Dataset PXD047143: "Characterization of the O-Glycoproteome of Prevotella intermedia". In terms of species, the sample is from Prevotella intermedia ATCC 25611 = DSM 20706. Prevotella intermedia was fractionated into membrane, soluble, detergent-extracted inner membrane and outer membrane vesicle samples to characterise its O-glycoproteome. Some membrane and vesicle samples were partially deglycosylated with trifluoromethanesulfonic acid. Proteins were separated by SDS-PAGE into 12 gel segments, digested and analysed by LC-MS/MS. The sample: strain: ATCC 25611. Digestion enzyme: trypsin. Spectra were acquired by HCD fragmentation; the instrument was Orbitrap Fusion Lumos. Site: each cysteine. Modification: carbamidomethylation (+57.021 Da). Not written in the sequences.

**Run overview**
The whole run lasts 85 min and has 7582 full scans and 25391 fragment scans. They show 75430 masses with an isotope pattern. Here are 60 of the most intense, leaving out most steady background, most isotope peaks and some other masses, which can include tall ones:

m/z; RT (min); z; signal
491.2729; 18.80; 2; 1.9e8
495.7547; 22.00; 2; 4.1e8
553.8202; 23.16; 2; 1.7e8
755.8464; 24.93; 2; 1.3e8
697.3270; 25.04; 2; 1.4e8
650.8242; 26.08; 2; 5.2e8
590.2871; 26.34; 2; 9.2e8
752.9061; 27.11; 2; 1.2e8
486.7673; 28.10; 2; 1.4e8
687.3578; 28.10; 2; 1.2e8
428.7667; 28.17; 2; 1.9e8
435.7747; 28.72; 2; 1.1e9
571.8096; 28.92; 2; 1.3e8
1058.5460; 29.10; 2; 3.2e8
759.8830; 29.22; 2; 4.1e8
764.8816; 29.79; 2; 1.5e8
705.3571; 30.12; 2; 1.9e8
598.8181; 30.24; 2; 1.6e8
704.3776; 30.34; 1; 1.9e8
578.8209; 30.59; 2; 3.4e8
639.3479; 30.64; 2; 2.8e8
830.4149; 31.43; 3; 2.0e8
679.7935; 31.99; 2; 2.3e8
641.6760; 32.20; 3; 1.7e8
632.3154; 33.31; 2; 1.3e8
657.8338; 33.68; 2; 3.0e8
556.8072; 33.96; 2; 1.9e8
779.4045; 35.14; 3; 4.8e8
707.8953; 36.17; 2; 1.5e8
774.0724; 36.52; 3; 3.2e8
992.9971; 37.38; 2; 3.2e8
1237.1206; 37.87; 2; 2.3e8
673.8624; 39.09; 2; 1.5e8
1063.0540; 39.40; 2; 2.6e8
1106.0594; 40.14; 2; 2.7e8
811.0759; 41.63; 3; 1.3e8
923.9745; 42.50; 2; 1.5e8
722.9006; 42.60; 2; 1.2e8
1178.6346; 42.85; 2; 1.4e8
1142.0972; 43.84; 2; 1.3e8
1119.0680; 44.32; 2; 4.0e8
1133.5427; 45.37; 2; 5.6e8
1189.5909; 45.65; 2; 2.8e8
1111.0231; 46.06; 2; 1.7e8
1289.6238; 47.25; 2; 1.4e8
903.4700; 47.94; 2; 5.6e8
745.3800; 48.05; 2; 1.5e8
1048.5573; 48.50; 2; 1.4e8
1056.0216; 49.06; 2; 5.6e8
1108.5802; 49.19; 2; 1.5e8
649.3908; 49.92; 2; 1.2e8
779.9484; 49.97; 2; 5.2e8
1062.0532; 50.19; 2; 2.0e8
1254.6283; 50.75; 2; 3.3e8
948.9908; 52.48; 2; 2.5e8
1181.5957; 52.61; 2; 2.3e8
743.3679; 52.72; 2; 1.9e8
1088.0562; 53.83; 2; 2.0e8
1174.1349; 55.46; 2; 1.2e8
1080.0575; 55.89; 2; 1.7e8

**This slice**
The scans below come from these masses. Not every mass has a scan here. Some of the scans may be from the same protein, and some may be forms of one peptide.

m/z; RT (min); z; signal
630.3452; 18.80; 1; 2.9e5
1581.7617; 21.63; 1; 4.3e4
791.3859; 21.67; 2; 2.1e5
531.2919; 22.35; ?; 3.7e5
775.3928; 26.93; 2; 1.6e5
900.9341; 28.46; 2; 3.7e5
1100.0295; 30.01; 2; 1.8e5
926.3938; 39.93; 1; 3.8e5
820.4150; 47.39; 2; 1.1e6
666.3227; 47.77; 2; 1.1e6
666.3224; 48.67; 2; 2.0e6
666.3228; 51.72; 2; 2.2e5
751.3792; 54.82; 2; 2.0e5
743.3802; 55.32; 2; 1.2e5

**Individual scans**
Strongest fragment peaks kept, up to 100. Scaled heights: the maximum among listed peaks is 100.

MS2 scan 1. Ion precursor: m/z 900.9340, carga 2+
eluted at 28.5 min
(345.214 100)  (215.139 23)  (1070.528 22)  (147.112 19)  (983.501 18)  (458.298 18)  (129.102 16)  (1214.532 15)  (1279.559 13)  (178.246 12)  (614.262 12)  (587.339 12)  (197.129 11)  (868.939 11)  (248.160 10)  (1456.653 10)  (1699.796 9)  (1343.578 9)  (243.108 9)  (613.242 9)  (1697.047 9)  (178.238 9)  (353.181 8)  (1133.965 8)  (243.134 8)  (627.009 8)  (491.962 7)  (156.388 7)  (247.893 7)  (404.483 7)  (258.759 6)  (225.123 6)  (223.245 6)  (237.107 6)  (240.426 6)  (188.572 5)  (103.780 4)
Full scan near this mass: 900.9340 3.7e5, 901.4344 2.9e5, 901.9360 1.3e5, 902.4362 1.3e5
Candidate: EIQNM[Oxidation]VSHCVELPTK (0.99)
From: DUF4290 domain-containing protein (PI172_0533, A0AAD1BI97)
Peak identities: y1 at 147.112, y2 at 248.160, y3 at 345.214, y4 at 458.298, y5 at 587.339, y8 at 983.501, y9 at 1070.528, b2 at 243.134, b10 at 1214.532, b11 at 1343.578, b12 at 1456.653, y1-H2O at 129.102, b2-H2O at 225.123, b3-H2O at 353.181, b5-H2O at 614.262, a2 at 215.139, parent-CH4SO²⁺ at 868.939, internal QN at 243.108

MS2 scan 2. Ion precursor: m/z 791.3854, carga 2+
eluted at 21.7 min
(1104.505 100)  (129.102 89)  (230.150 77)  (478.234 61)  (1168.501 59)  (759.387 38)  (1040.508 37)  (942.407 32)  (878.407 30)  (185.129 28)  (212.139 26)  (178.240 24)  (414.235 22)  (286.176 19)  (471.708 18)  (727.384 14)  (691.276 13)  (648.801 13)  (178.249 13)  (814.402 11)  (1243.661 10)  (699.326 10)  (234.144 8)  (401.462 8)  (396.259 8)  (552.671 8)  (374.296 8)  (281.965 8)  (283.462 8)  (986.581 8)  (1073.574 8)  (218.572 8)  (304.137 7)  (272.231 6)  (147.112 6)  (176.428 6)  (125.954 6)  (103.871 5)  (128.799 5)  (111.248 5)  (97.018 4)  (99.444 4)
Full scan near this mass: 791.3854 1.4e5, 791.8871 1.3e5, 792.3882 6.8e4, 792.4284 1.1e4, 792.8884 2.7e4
Candidate: IATKPEPM[Oxidation]GYPM[Oxidation]SK (0.99)
From: DUF4290 domain-containing protein (PI172_0533, A0AAD1BI97)
Peak identities: y1 at 147.112, y2 at 234.144, y4 at 478.234, y8 at 942.407, y8²⁺ at 471.708, y10 at 1168.501, y11²⁺ at 648.801, y12²⁺ at 699.326, b2 at 185.129, b3 at 286.176, y1-H2O at 129.102, y4-CH4SO at 414.235, y8-CH4SO at 878.407, y10-CH4SO at 1104.505, b4-H2O at 396.259, parent-CH4SO²⁺ at 759.387, internal PEPM[Oxidation]GY at 691.276

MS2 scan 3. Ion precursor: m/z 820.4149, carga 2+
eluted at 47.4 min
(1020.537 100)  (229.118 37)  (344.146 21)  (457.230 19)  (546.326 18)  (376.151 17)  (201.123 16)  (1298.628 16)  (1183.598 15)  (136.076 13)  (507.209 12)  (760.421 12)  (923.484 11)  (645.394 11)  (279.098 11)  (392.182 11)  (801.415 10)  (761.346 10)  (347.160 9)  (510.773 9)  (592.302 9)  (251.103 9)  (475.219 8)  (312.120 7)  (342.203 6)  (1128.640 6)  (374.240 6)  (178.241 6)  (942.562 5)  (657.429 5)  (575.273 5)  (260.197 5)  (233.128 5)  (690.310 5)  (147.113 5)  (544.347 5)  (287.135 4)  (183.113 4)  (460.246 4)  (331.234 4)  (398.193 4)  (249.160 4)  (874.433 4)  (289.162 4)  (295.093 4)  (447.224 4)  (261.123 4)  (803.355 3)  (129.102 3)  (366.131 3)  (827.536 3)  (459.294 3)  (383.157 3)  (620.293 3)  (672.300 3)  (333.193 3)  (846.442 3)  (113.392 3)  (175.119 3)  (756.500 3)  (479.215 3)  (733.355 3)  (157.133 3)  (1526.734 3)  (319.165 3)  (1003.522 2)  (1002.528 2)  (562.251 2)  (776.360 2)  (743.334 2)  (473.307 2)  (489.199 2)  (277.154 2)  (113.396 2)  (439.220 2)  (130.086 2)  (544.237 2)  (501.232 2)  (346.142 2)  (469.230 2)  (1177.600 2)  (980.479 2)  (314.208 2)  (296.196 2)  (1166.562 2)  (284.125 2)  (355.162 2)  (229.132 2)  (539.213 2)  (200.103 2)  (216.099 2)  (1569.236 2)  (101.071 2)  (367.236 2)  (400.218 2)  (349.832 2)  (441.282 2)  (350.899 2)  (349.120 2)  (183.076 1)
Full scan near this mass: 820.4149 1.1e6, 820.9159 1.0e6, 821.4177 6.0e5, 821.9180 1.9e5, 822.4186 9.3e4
Candidate: LDIDYPYDVSQALK (0.99)
From: DUF4290 domain-containing protein (PI172_0533, A0AAD1BI97)
Peak identities: y1 at 147.113, y2 at 260.197, y3 at 331.234, y4 at 459.294, y5 at 546.326, y6 at 645.394, y7 at 760.421, y8 at 923.484, y9 at 1020.537, y9²⁺ at 510.773, y10 at 1183.598, y10²⁺ at 592.302, y11 at 1298.628, y13 at 1526.734, b2 at 229.118, b3 at 342.203, b4 at 457.230, b5 at 620.293, y1-H2O at 129.102, y1-NH3 at 130.086, y4-H2O at 441.282, y9-H2O at 1002.528, b4-H2O at 439.220, a2 at 201.123, a3 at 314.208, internal QA at 200.103, internal SQ at 216.099, internal YP-CO at 233.128, internal DY-CO at 251.103, internal YP at 261.123, internal DY at 279.098, internal SQA at 287.135, internal DID at 344.146, internal DYP at 376.151, internal IDY at 392.182, internal SQAL at 400.218, internal PYDV at 475.219, internal DIDY at 507.209, internal DYPY at 539.213, internal PYDVS at 562.251, internal PYDVSQ at 690.310, Q immonium at 101.071, Y immonium at 136.076

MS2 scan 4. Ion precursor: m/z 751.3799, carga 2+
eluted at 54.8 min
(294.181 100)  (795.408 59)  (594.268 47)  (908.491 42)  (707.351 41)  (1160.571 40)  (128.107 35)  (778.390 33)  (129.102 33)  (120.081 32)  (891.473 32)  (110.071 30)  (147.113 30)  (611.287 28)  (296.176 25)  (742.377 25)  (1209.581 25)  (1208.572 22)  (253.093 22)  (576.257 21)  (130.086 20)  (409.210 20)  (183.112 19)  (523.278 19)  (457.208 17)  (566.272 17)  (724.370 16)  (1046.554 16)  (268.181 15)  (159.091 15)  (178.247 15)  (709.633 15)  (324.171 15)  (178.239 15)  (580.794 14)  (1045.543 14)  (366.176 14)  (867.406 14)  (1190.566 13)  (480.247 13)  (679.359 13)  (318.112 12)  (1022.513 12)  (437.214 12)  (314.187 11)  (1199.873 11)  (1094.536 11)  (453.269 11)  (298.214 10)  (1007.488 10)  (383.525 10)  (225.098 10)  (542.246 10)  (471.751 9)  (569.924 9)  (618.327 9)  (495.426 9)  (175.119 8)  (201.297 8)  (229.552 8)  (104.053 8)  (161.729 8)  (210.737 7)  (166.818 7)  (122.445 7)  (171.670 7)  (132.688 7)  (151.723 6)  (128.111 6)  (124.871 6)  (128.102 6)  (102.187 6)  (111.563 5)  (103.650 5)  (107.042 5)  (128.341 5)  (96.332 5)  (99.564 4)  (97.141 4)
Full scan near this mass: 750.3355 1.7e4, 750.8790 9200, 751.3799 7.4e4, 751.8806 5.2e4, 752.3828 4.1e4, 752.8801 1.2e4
Candidate: [Acetyl]-LWDHLAIMADFK (0.85)
From: DUF4290 domain-containing protein (PI172_0533, A0AAD1BI97)
Peak identities: y1 at 147.113, y2 at 294.181, y3 at 409.210, y4 at 480.247, y5 at 611.287, y6 at 724.370, y7 at 795.408, y8 at 908.491, y9 at 1045.543, y9²⁺ at 523.278, y10 at 1160.571, y10²⁺ at 580.794, b3 at 457.208, b4 at 594.268, b5 at 707.351, b6 at 778.390, b7 at 891.473, b8 at 1022.513, b10 at 1208.572, y1-H2O at 129.102, y1-NH3 at 130.086, b2-H2O at 324.171, b4-H2O at 576.257, b10-H2O at 1190.566, a1 at 128.107, a2 at 314.187, a4 at 566.272, a5 at 679.359, parent-H2O²⁺ at 742.377, internal DH-CO at 225.098, internal DH at 253.093, internal LAI at 298.214, internal MAD at 318.112, internal DHL at 366.176, internal DHLA at 437.214, M immonium at 104.053, H immonium at 110.071, F immonium at 120.081, W immonium at 159.091, y9+i at 1046.554, b10+i at 1209.581

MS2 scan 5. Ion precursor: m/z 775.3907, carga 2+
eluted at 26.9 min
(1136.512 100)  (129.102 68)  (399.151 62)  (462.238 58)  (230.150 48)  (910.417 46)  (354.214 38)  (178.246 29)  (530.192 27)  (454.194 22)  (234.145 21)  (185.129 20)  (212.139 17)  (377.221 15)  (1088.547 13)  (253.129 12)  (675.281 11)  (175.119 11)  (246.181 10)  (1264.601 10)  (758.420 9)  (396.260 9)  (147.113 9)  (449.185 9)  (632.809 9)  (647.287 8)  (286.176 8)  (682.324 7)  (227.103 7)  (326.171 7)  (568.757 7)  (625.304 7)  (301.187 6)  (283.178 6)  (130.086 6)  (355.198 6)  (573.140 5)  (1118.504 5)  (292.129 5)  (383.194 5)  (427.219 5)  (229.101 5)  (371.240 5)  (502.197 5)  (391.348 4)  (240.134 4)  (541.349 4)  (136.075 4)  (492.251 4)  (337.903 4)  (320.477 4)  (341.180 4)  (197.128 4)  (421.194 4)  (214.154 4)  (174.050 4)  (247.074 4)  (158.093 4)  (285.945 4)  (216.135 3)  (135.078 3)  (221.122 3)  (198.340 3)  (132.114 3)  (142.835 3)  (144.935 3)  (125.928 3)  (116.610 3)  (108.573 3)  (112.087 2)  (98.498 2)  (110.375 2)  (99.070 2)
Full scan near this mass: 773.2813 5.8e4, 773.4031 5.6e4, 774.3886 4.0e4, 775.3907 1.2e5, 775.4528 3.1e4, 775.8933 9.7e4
Against scan 2, this peptide measures about 31.99 Da lighter. Recurring here: scan 2's b2, b3, y1 and y2. Shifted by that mass, divided by the ion's charge: scan 2's y8 to 910.417, y10 to 1136.512, y11²⁺ to 632.809.
Candidate: IATKPEPMGYPMSK (0.99)
From: DUF4290 domain-containing protein (PI172_0533, A0AAD1BI97)
Peak identities: y1 at 147.113, y2 at 234.145, y4 at 462.238, y5 at 625.304, y6 at 682.324, y8 at 910.417, y10 at 1136.512, y10²⁺ at 568.757, y11 at 1264.601, y11²⁺ at 632.809, b2 at 185.129, b3 at 286.176, b10 at 1088.547, y1-H2O at 129.102, y1-NH3 at 130.086, y2-H2O at 216.135, y10-H2O at 1118.504, b4-H2O at 396.260, internal ATK-H2O at 283.178, internal ATK at 301.187, internal KPE at 355.198, internal PMGY at 449.185, internal PEPMGY at 675.281, Y immonium at 136.075

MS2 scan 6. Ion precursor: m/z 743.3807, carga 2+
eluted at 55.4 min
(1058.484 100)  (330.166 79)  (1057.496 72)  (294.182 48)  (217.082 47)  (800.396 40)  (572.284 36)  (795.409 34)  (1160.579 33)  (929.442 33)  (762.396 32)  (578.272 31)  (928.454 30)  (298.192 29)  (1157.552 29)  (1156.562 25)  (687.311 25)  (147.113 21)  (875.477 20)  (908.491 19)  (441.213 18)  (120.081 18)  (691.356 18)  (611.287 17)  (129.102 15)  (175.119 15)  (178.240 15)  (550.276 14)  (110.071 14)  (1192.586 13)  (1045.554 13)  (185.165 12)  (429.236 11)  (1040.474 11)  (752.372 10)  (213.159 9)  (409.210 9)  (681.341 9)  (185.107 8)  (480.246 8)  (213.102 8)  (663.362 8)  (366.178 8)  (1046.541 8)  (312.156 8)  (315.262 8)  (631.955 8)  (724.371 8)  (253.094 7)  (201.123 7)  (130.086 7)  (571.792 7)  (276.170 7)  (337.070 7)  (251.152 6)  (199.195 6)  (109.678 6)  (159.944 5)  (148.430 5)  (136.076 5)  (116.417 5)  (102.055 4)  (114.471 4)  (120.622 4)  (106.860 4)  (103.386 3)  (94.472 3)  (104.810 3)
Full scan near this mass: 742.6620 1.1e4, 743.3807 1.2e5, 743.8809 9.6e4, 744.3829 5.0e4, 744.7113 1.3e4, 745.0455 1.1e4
Against scan 4, this peptide measures about 16.00 Da lighter. The peaks in common include that scan's y3, y4, y5, y6, y7, y8, y9 and y10. Shifted by that mass: scan 4's b3 to 441.213, b4 to 578.272, b5 to 691.356, b6 to 762.396, b7 to 875.477.
Candidate: [Delta:H(2)C(2)]-LWDHLAIMADFK (0.90)
From: DUF4290 domain-containing protein (PI172_0533, A0AAD1BI97)
Peak identities: y1 at 147.113, y2 at 294.182, y3 at 409.210, y4 at 480.246, y5 at 611.287, y6 at 724.371, y7 at 795.409, y8 at 908.491, y9 at 1045.554, y10 at 1160.579, b3 at 441.213, b4 at 578.272, b5 at 691.356, b6 at 762.396, b7 at 875.477, b10 at 1192.586, y1-H2O at 129.102, y1-NH3 at 130.086, y2-H2O at 276.170, y10-H2O²⁺ at 571.792, y10-NH3²⁺ at 572.284, b7-H2O²⁺ at 429.236, a2 at 298.192, a4 at 550.276, a5 at 663.362, internal DHL at 366.178, H immonium at 110.071, F immonium at 120.081

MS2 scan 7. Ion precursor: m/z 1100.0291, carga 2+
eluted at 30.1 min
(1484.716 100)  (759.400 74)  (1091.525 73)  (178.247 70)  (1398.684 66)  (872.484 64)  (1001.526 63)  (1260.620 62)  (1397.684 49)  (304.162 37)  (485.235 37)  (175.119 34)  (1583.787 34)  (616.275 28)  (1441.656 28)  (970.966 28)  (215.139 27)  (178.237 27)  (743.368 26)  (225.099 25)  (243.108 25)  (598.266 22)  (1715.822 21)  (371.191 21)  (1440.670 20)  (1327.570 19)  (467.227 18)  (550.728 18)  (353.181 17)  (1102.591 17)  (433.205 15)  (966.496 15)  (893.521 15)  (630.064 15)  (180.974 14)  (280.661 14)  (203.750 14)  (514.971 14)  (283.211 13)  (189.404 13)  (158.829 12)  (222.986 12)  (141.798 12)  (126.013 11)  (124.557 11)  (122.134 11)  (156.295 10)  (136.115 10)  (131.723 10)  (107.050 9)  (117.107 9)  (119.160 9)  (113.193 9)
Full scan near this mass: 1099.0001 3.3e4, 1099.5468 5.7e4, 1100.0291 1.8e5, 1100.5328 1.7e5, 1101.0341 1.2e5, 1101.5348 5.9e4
Candidate: EIQNMVSHCVELPTKEER (0.99)
From: DUF4290 domain-containing protein (PI172_0533, A0AAD1BI97)
Peak identities: y1 at 175.119, y2 at 304.162, y3 at 433.205, y6 at 759.400, y7 at 872.484, y8 at 1001.526, y10 at 1260.620, y11 at 1397.684, y12 at 1484.716, y13 at 1583.787, b3 at 371.191, b4 at 485.235, b5 at 616.275, b11 at 1327.570, b12 at 1440.670, b3-H2O at 353.181, b4-H2O at 467.227, b5-H2O at 598.266, a2 at 215.139, parent-NH3²⁺ at 1091.525, internal SH at 225.099, internal QN at 243.108, y11+i at 1398.684

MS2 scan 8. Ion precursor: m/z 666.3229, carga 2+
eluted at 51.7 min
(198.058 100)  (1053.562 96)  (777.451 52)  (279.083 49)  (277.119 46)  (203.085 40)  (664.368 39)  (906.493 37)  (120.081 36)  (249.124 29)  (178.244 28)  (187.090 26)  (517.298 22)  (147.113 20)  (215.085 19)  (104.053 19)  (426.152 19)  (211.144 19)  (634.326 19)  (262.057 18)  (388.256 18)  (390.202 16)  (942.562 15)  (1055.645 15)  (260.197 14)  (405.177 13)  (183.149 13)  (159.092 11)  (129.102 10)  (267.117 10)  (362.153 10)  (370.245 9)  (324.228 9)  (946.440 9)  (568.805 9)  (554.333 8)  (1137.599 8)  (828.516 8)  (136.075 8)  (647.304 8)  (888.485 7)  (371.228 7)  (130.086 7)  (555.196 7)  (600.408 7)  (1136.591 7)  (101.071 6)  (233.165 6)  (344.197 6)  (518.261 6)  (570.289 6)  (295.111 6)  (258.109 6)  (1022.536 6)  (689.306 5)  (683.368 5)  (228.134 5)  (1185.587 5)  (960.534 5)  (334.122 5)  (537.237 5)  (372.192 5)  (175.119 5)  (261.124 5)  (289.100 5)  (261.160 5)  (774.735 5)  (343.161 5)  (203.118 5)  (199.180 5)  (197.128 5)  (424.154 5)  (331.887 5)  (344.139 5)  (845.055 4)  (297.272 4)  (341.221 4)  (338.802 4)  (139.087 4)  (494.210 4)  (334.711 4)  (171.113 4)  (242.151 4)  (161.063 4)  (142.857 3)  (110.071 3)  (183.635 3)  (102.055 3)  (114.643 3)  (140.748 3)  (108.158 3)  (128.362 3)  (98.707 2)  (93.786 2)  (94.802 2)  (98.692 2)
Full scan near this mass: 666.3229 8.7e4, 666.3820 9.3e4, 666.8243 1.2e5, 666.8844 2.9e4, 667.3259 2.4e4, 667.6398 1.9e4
Candidate: MM[Oxidation]FELFEQLK (0.75); M[Oxidation]MFELFEQLK (0.25)
From: DUF4290 domain-containing protein (PI172_0533, A0AAD1BI97)
Peak identities (first sequence): y1 at 147.113, y2 at 260.197, y3 at 388.256, y4 at 517.298, y5 at 664.368, y6 at 777.451, y7 at 906.493, y8 at 1053.562, b2 at 279.083, b3 at 426.152, b4 at 555.196, y1-H2O at 129.102, y1-NH3 at 130.086, y3-H2O at 370.245, y3-NH3 at 371.228, y7-H2O at 888.485, b2-CH4SO at 215.085, b3-CH4SO at 362.153, parent-CH4SO²⁺ at 634.326, internal FEL-H2O at 372.192, internal FEL at 390.202, internal FEQ at 405.177, internal M[Oxidation]FE at 424.154, internal LFEQ at 518.261, internal M[Oxidation]FEL at 537.237, Q immonium at 101.071, E immonium at 102.055, M immonium at 104.053, F immonium at 120.081

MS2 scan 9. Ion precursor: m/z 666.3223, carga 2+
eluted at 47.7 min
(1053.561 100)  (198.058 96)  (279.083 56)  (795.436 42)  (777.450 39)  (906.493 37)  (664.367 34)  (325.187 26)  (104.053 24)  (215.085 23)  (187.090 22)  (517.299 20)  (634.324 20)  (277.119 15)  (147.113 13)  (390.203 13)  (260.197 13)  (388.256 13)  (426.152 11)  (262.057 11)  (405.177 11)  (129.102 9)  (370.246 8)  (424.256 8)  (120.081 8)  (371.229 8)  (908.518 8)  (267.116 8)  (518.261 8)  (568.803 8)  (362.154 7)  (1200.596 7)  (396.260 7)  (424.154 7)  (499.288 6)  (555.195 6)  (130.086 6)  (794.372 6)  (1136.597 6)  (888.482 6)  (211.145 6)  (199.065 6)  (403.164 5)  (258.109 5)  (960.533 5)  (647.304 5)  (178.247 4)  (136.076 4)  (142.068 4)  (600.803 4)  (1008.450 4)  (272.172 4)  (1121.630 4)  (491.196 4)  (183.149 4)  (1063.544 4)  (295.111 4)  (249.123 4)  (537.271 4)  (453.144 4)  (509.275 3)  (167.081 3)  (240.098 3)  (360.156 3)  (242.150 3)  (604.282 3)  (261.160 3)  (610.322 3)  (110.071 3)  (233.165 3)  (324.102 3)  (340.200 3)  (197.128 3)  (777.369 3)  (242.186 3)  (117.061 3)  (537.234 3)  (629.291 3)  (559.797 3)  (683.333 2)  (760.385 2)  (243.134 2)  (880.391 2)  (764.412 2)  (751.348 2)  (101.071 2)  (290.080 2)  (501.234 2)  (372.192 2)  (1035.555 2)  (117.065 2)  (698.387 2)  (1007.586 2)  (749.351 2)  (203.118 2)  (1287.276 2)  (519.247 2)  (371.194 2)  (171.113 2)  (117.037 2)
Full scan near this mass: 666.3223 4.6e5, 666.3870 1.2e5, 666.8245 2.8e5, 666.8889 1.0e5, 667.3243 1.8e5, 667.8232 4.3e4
Candidate: MM[Oxidation]FELFEQLK (0.99)
From: DUF4290 domain-containing protein (PI172_0533, A0AAD1BI97)
Peak identities: y1 at 147.113, y2 at 260.197, y3 at 388.256, y4 at 517.299, y5 at 664.367, y6 at 777.450, y7 at 906.493, y8 at 1053.561, y9 at 1200.596, y9²⁺ at 600.803, b2 at 279.083, b3 at 426.152, b4 at 555.195, y1-H2O at 129.102, y1-NH3 at 130.086, y2-H2O at 242.186, y3-H2O at 370.246, y3-NH3 at 371.229, y4-H2O at 499.288, y7-H2O at 888.482, y8-H2O at 1035.555, y9-CH4SO at 1136.597, y9-CH4SO²⁺ at 568.803, b2-CH4SO at 215.085, b3-CH4SO at 362.154, b4-CH4SO at 491.196, b5-CH4SO at 604.282, b6-CH4SO at 751.348, b7-CH4SO at 880.391, b8-CH4SO at 1008.450, parent-CH4SO²⁺ at 634.324, internal LF-CO at 233.165, internal EQ-H2O at 240.098, internal QL at 242.150, internal EL at 243.134, internal FE-CO at 249.123, internal EQ at 258.109, internal LF at 261.160, internal M[Oxidation]F-CO at 267.116, internal FE at 277.119, internal M[Oxidation]F at 295.111, internal EQL at 371.194, internal FEL-H2O at 372.192, internal FEL at 390.203, internal FEQ at 405.177, internal M[Oxidation]FE at 424.154, internal LFEQ at 518.261, internal ELFE at 519.247, internal FELF at 537.271, Q immonium at 101.071, M immonium at 104.053, F immonium at 120.081

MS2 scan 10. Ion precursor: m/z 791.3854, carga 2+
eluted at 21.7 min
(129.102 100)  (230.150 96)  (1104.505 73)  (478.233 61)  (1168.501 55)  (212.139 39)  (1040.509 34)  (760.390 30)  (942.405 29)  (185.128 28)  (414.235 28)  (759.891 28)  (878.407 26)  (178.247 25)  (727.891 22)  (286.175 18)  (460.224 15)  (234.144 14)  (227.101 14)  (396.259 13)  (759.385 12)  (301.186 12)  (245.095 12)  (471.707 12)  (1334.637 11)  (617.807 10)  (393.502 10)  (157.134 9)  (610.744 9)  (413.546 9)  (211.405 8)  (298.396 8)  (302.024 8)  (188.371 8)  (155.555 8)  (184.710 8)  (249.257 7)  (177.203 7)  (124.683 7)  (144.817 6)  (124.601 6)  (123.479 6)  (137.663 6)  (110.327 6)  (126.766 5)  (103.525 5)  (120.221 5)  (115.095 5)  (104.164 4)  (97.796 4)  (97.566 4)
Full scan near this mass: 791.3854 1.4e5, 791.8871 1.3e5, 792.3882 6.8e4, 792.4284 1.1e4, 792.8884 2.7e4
Same precursor as scan 2 and at about the same time. Shared peaks include that scan's b2, b3, y2, y4, y8, y8²⁺ and y10.
Candidate: IATKPEPM[Oxidation]GYPM[Oxidation]SK (0.90)
From: DUF4290 domain-containing protein (PI172_0533, A0AAD1BI97)
Peak identities: y2 at 234.144, y4 at 478.233, y8 at 942.405, y8²⁺ at 471.707, y10 at 1168.501, b2 at 185.128, b3 at 286.175, y1-H2O at 129.102, y4-CH4SO at 414.235, y4-H2O at 460.224, y8-CH4SO at 878.407, y10-CH4SO at 1104.505, b4-H2O at 396.259, a2 at 157.134, parent-CH4SO²⁺ at 759.385, internal ATK at 301.186

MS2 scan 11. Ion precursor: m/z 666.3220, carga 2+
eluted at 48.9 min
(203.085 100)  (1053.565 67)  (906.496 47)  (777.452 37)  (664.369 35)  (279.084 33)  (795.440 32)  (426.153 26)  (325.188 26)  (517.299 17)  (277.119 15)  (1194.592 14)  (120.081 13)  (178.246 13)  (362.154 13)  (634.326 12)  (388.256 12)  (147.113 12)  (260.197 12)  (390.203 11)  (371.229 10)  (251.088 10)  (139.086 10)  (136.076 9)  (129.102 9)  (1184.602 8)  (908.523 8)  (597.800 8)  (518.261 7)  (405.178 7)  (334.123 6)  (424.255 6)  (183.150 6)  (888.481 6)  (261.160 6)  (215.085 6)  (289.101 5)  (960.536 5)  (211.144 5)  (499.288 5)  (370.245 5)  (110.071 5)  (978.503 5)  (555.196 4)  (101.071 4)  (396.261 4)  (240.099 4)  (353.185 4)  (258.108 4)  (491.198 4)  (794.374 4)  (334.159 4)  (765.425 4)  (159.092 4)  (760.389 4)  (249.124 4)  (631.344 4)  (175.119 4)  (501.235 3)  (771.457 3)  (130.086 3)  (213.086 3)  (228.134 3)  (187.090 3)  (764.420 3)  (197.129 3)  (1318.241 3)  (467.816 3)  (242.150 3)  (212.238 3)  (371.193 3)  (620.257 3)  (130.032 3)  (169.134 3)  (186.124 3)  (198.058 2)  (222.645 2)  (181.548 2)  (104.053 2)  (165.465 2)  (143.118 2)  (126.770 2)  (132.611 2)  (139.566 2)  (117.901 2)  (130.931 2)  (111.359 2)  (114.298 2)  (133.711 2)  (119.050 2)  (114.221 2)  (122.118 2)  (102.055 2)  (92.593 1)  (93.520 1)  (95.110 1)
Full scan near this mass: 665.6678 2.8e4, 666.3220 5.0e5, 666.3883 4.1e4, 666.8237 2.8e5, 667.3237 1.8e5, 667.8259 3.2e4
Same precursor as scan 9. A modification may sit on another residue here, which would move the fragments between the two sites. Shared peaks include that scan's y1, y2, y3, y4, y5, y6, y7 and y8.
Candidate: M[Oxidation]MFELFEQLK (0.95)
From: DUF4290 domain-containing protein (PI172_0533, A0AAD1BI97)
Peak identities: y1 at 147.113, y2 at 260.197, y3 at 388.256, y4 at 517.299, y5 at 664.369, y6 at 777.452, y7 at 906.496, y8 at 1053.565, y9 at 1184.602, b2 at 279.084, b3 at 426.153, b4 at 555.196, y1-H2O at 129.102, y1-NH3 at 130.086, y3-H2O at 370.245, y3-NH3 at 371.229, y4-H2O at 499.288, y7-H2O at 888.481, b2-CH4SO at 215.085, b3-CH4SO at 362.154, b4-CH4SO at 491.198, a2 at 251.088, parent-CH4SO²⁺ at 634.326, internal EQ-H2O at 240.099, internal QL at 242.150, internal FE-CO at 249.124, internal EQ at 258.108, internal LF at 261.160, internal FE at 277.119, internal EQL-H2O at 353.185, internal EQL at 371.193, internal FEL at 390.203, internal FEQ at 405.178, internal LFEQ at 518.261, Q immonium at 101.071, E immonium at 102.055, M immonium at 104.053, F immonium at 120.081

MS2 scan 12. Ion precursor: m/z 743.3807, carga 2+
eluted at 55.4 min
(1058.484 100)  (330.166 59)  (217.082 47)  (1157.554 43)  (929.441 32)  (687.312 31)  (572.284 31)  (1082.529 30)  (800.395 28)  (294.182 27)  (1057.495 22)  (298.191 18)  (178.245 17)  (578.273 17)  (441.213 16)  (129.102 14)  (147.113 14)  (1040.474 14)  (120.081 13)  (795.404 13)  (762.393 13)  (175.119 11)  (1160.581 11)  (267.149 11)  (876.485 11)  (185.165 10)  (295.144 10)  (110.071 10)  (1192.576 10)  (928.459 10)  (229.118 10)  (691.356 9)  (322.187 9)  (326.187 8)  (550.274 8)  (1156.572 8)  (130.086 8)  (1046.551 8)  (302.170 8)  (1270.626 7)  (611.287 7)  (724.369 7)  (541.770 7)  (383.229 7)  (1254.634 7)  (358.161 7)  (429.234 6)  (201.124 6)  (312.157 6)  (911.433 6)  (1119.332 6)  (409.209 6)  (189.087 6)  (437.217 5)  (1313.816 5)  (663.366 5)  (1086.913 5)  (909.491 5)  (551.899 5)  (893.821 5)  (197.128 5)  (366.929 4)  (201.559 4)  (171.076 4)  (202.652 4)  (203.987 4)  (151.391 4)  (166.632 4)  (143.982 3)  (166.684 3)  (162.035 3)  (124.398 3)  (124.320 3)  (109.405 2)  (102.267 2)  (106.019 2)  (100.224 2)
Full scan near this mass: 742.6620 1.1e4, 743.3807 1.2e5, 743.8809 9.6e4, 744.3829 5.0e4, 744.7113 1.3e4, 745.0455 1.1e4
Same precursor as scan 6 and at about the same time. The peaks in common include scan 6's b10, y1, y2, y3, y5, y6, y7 and y10.
Candidate: [Delta:H(2)C(2)]-LWDHLAIMADFK (0.90)
From: DUF4290 domain-containing protein (PI172_0533, A0AAD1BI97)
Peak identities: y1 at 147.113, y2 at 294.182, y3 at 409.209, y5 at 611.287, y6 at 724.369, y7 at 795.404, y10 at 1160.581, b2 at 326.187, b3 at 441.213, b4 at 578.273, b5 at 691.356, b6 at 762.393, b10 at 1192.576, y1-H2O at 129.102, y1-NH3 at 130.086, y10-NH3²⁺ at 572.284, b7-H2O²⁺ at 429.234, a2 at 298.191, a4 at 550.274, a5 at 663.366, internal HLA at 322.187, internal DHLA at 437.217, H immonium at 110.071, F immonium at 120.081

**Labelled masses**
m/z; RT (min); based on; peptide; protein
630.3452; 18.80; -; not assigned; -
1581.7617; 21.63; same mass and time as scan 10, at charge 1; IATKPEPM[Oxidation]GYPM[Oxidation]SK; DUF4290 domain-containing protein (A0AAD1BI97)
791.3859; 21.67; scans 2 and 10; IATKPEPM[Oxidation]GYPM[Oxidation]SK; DUF4290 domain-containing protein (A0AAD1BI97)
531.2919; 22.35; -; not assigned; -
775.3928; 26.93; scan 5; IATKPEPMGYPMSK; DUF4290 domain-containing protein (A0AAD1BI97)
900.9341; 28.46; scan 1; EIQNM[Oxidation]VSHCVELPTK; DUF4290 domain-containing protein (A0AAD1BI97)
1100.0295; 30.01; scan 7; EIQNMVSHCVELPTKEER; DUF4290 domain-containing protein (A0AAD1BI97)
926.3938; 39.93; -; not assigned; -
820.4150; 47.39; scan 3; LDIDYPYDVSQALK; DUF4290 domain-containing protein (A0AAD1BI97)
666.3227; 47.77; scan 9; MM[Oxidation]FELFEQLK; DUF4290 domain-containing protein (A0AAD1BI97)
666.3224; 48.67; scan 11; M[Oxidation]MFELFEQLK; DUF4290 domain-containing protein (A0AAD1BI97)
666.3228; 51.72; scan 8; MM[Oxidation]FELFEQLK (site uncertain); DUF4290 domain-containing protein (A0AAD1BI97)
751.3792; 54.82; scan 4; [Acetyl]-LWDHLAIMADFK; DUF4290 domain-containing protein (A0AAD1BI97)
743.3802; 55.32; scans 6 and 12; [Delta:H(2)C(2)]-LWDHLAIMADFK; DUF4290 domain-containing protein (A0AAD1BI97)

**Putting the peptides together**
- Scans 1, 2, 3, 4, 5, 6, 7, 8, 9, 10, 11 and 12: 6 peptides of DUF4290 domain-containing protein (PI172_0533, A0AAD1BI97). These scans cover residues 23-40, 68-107 and 116-125 of its 200 residues.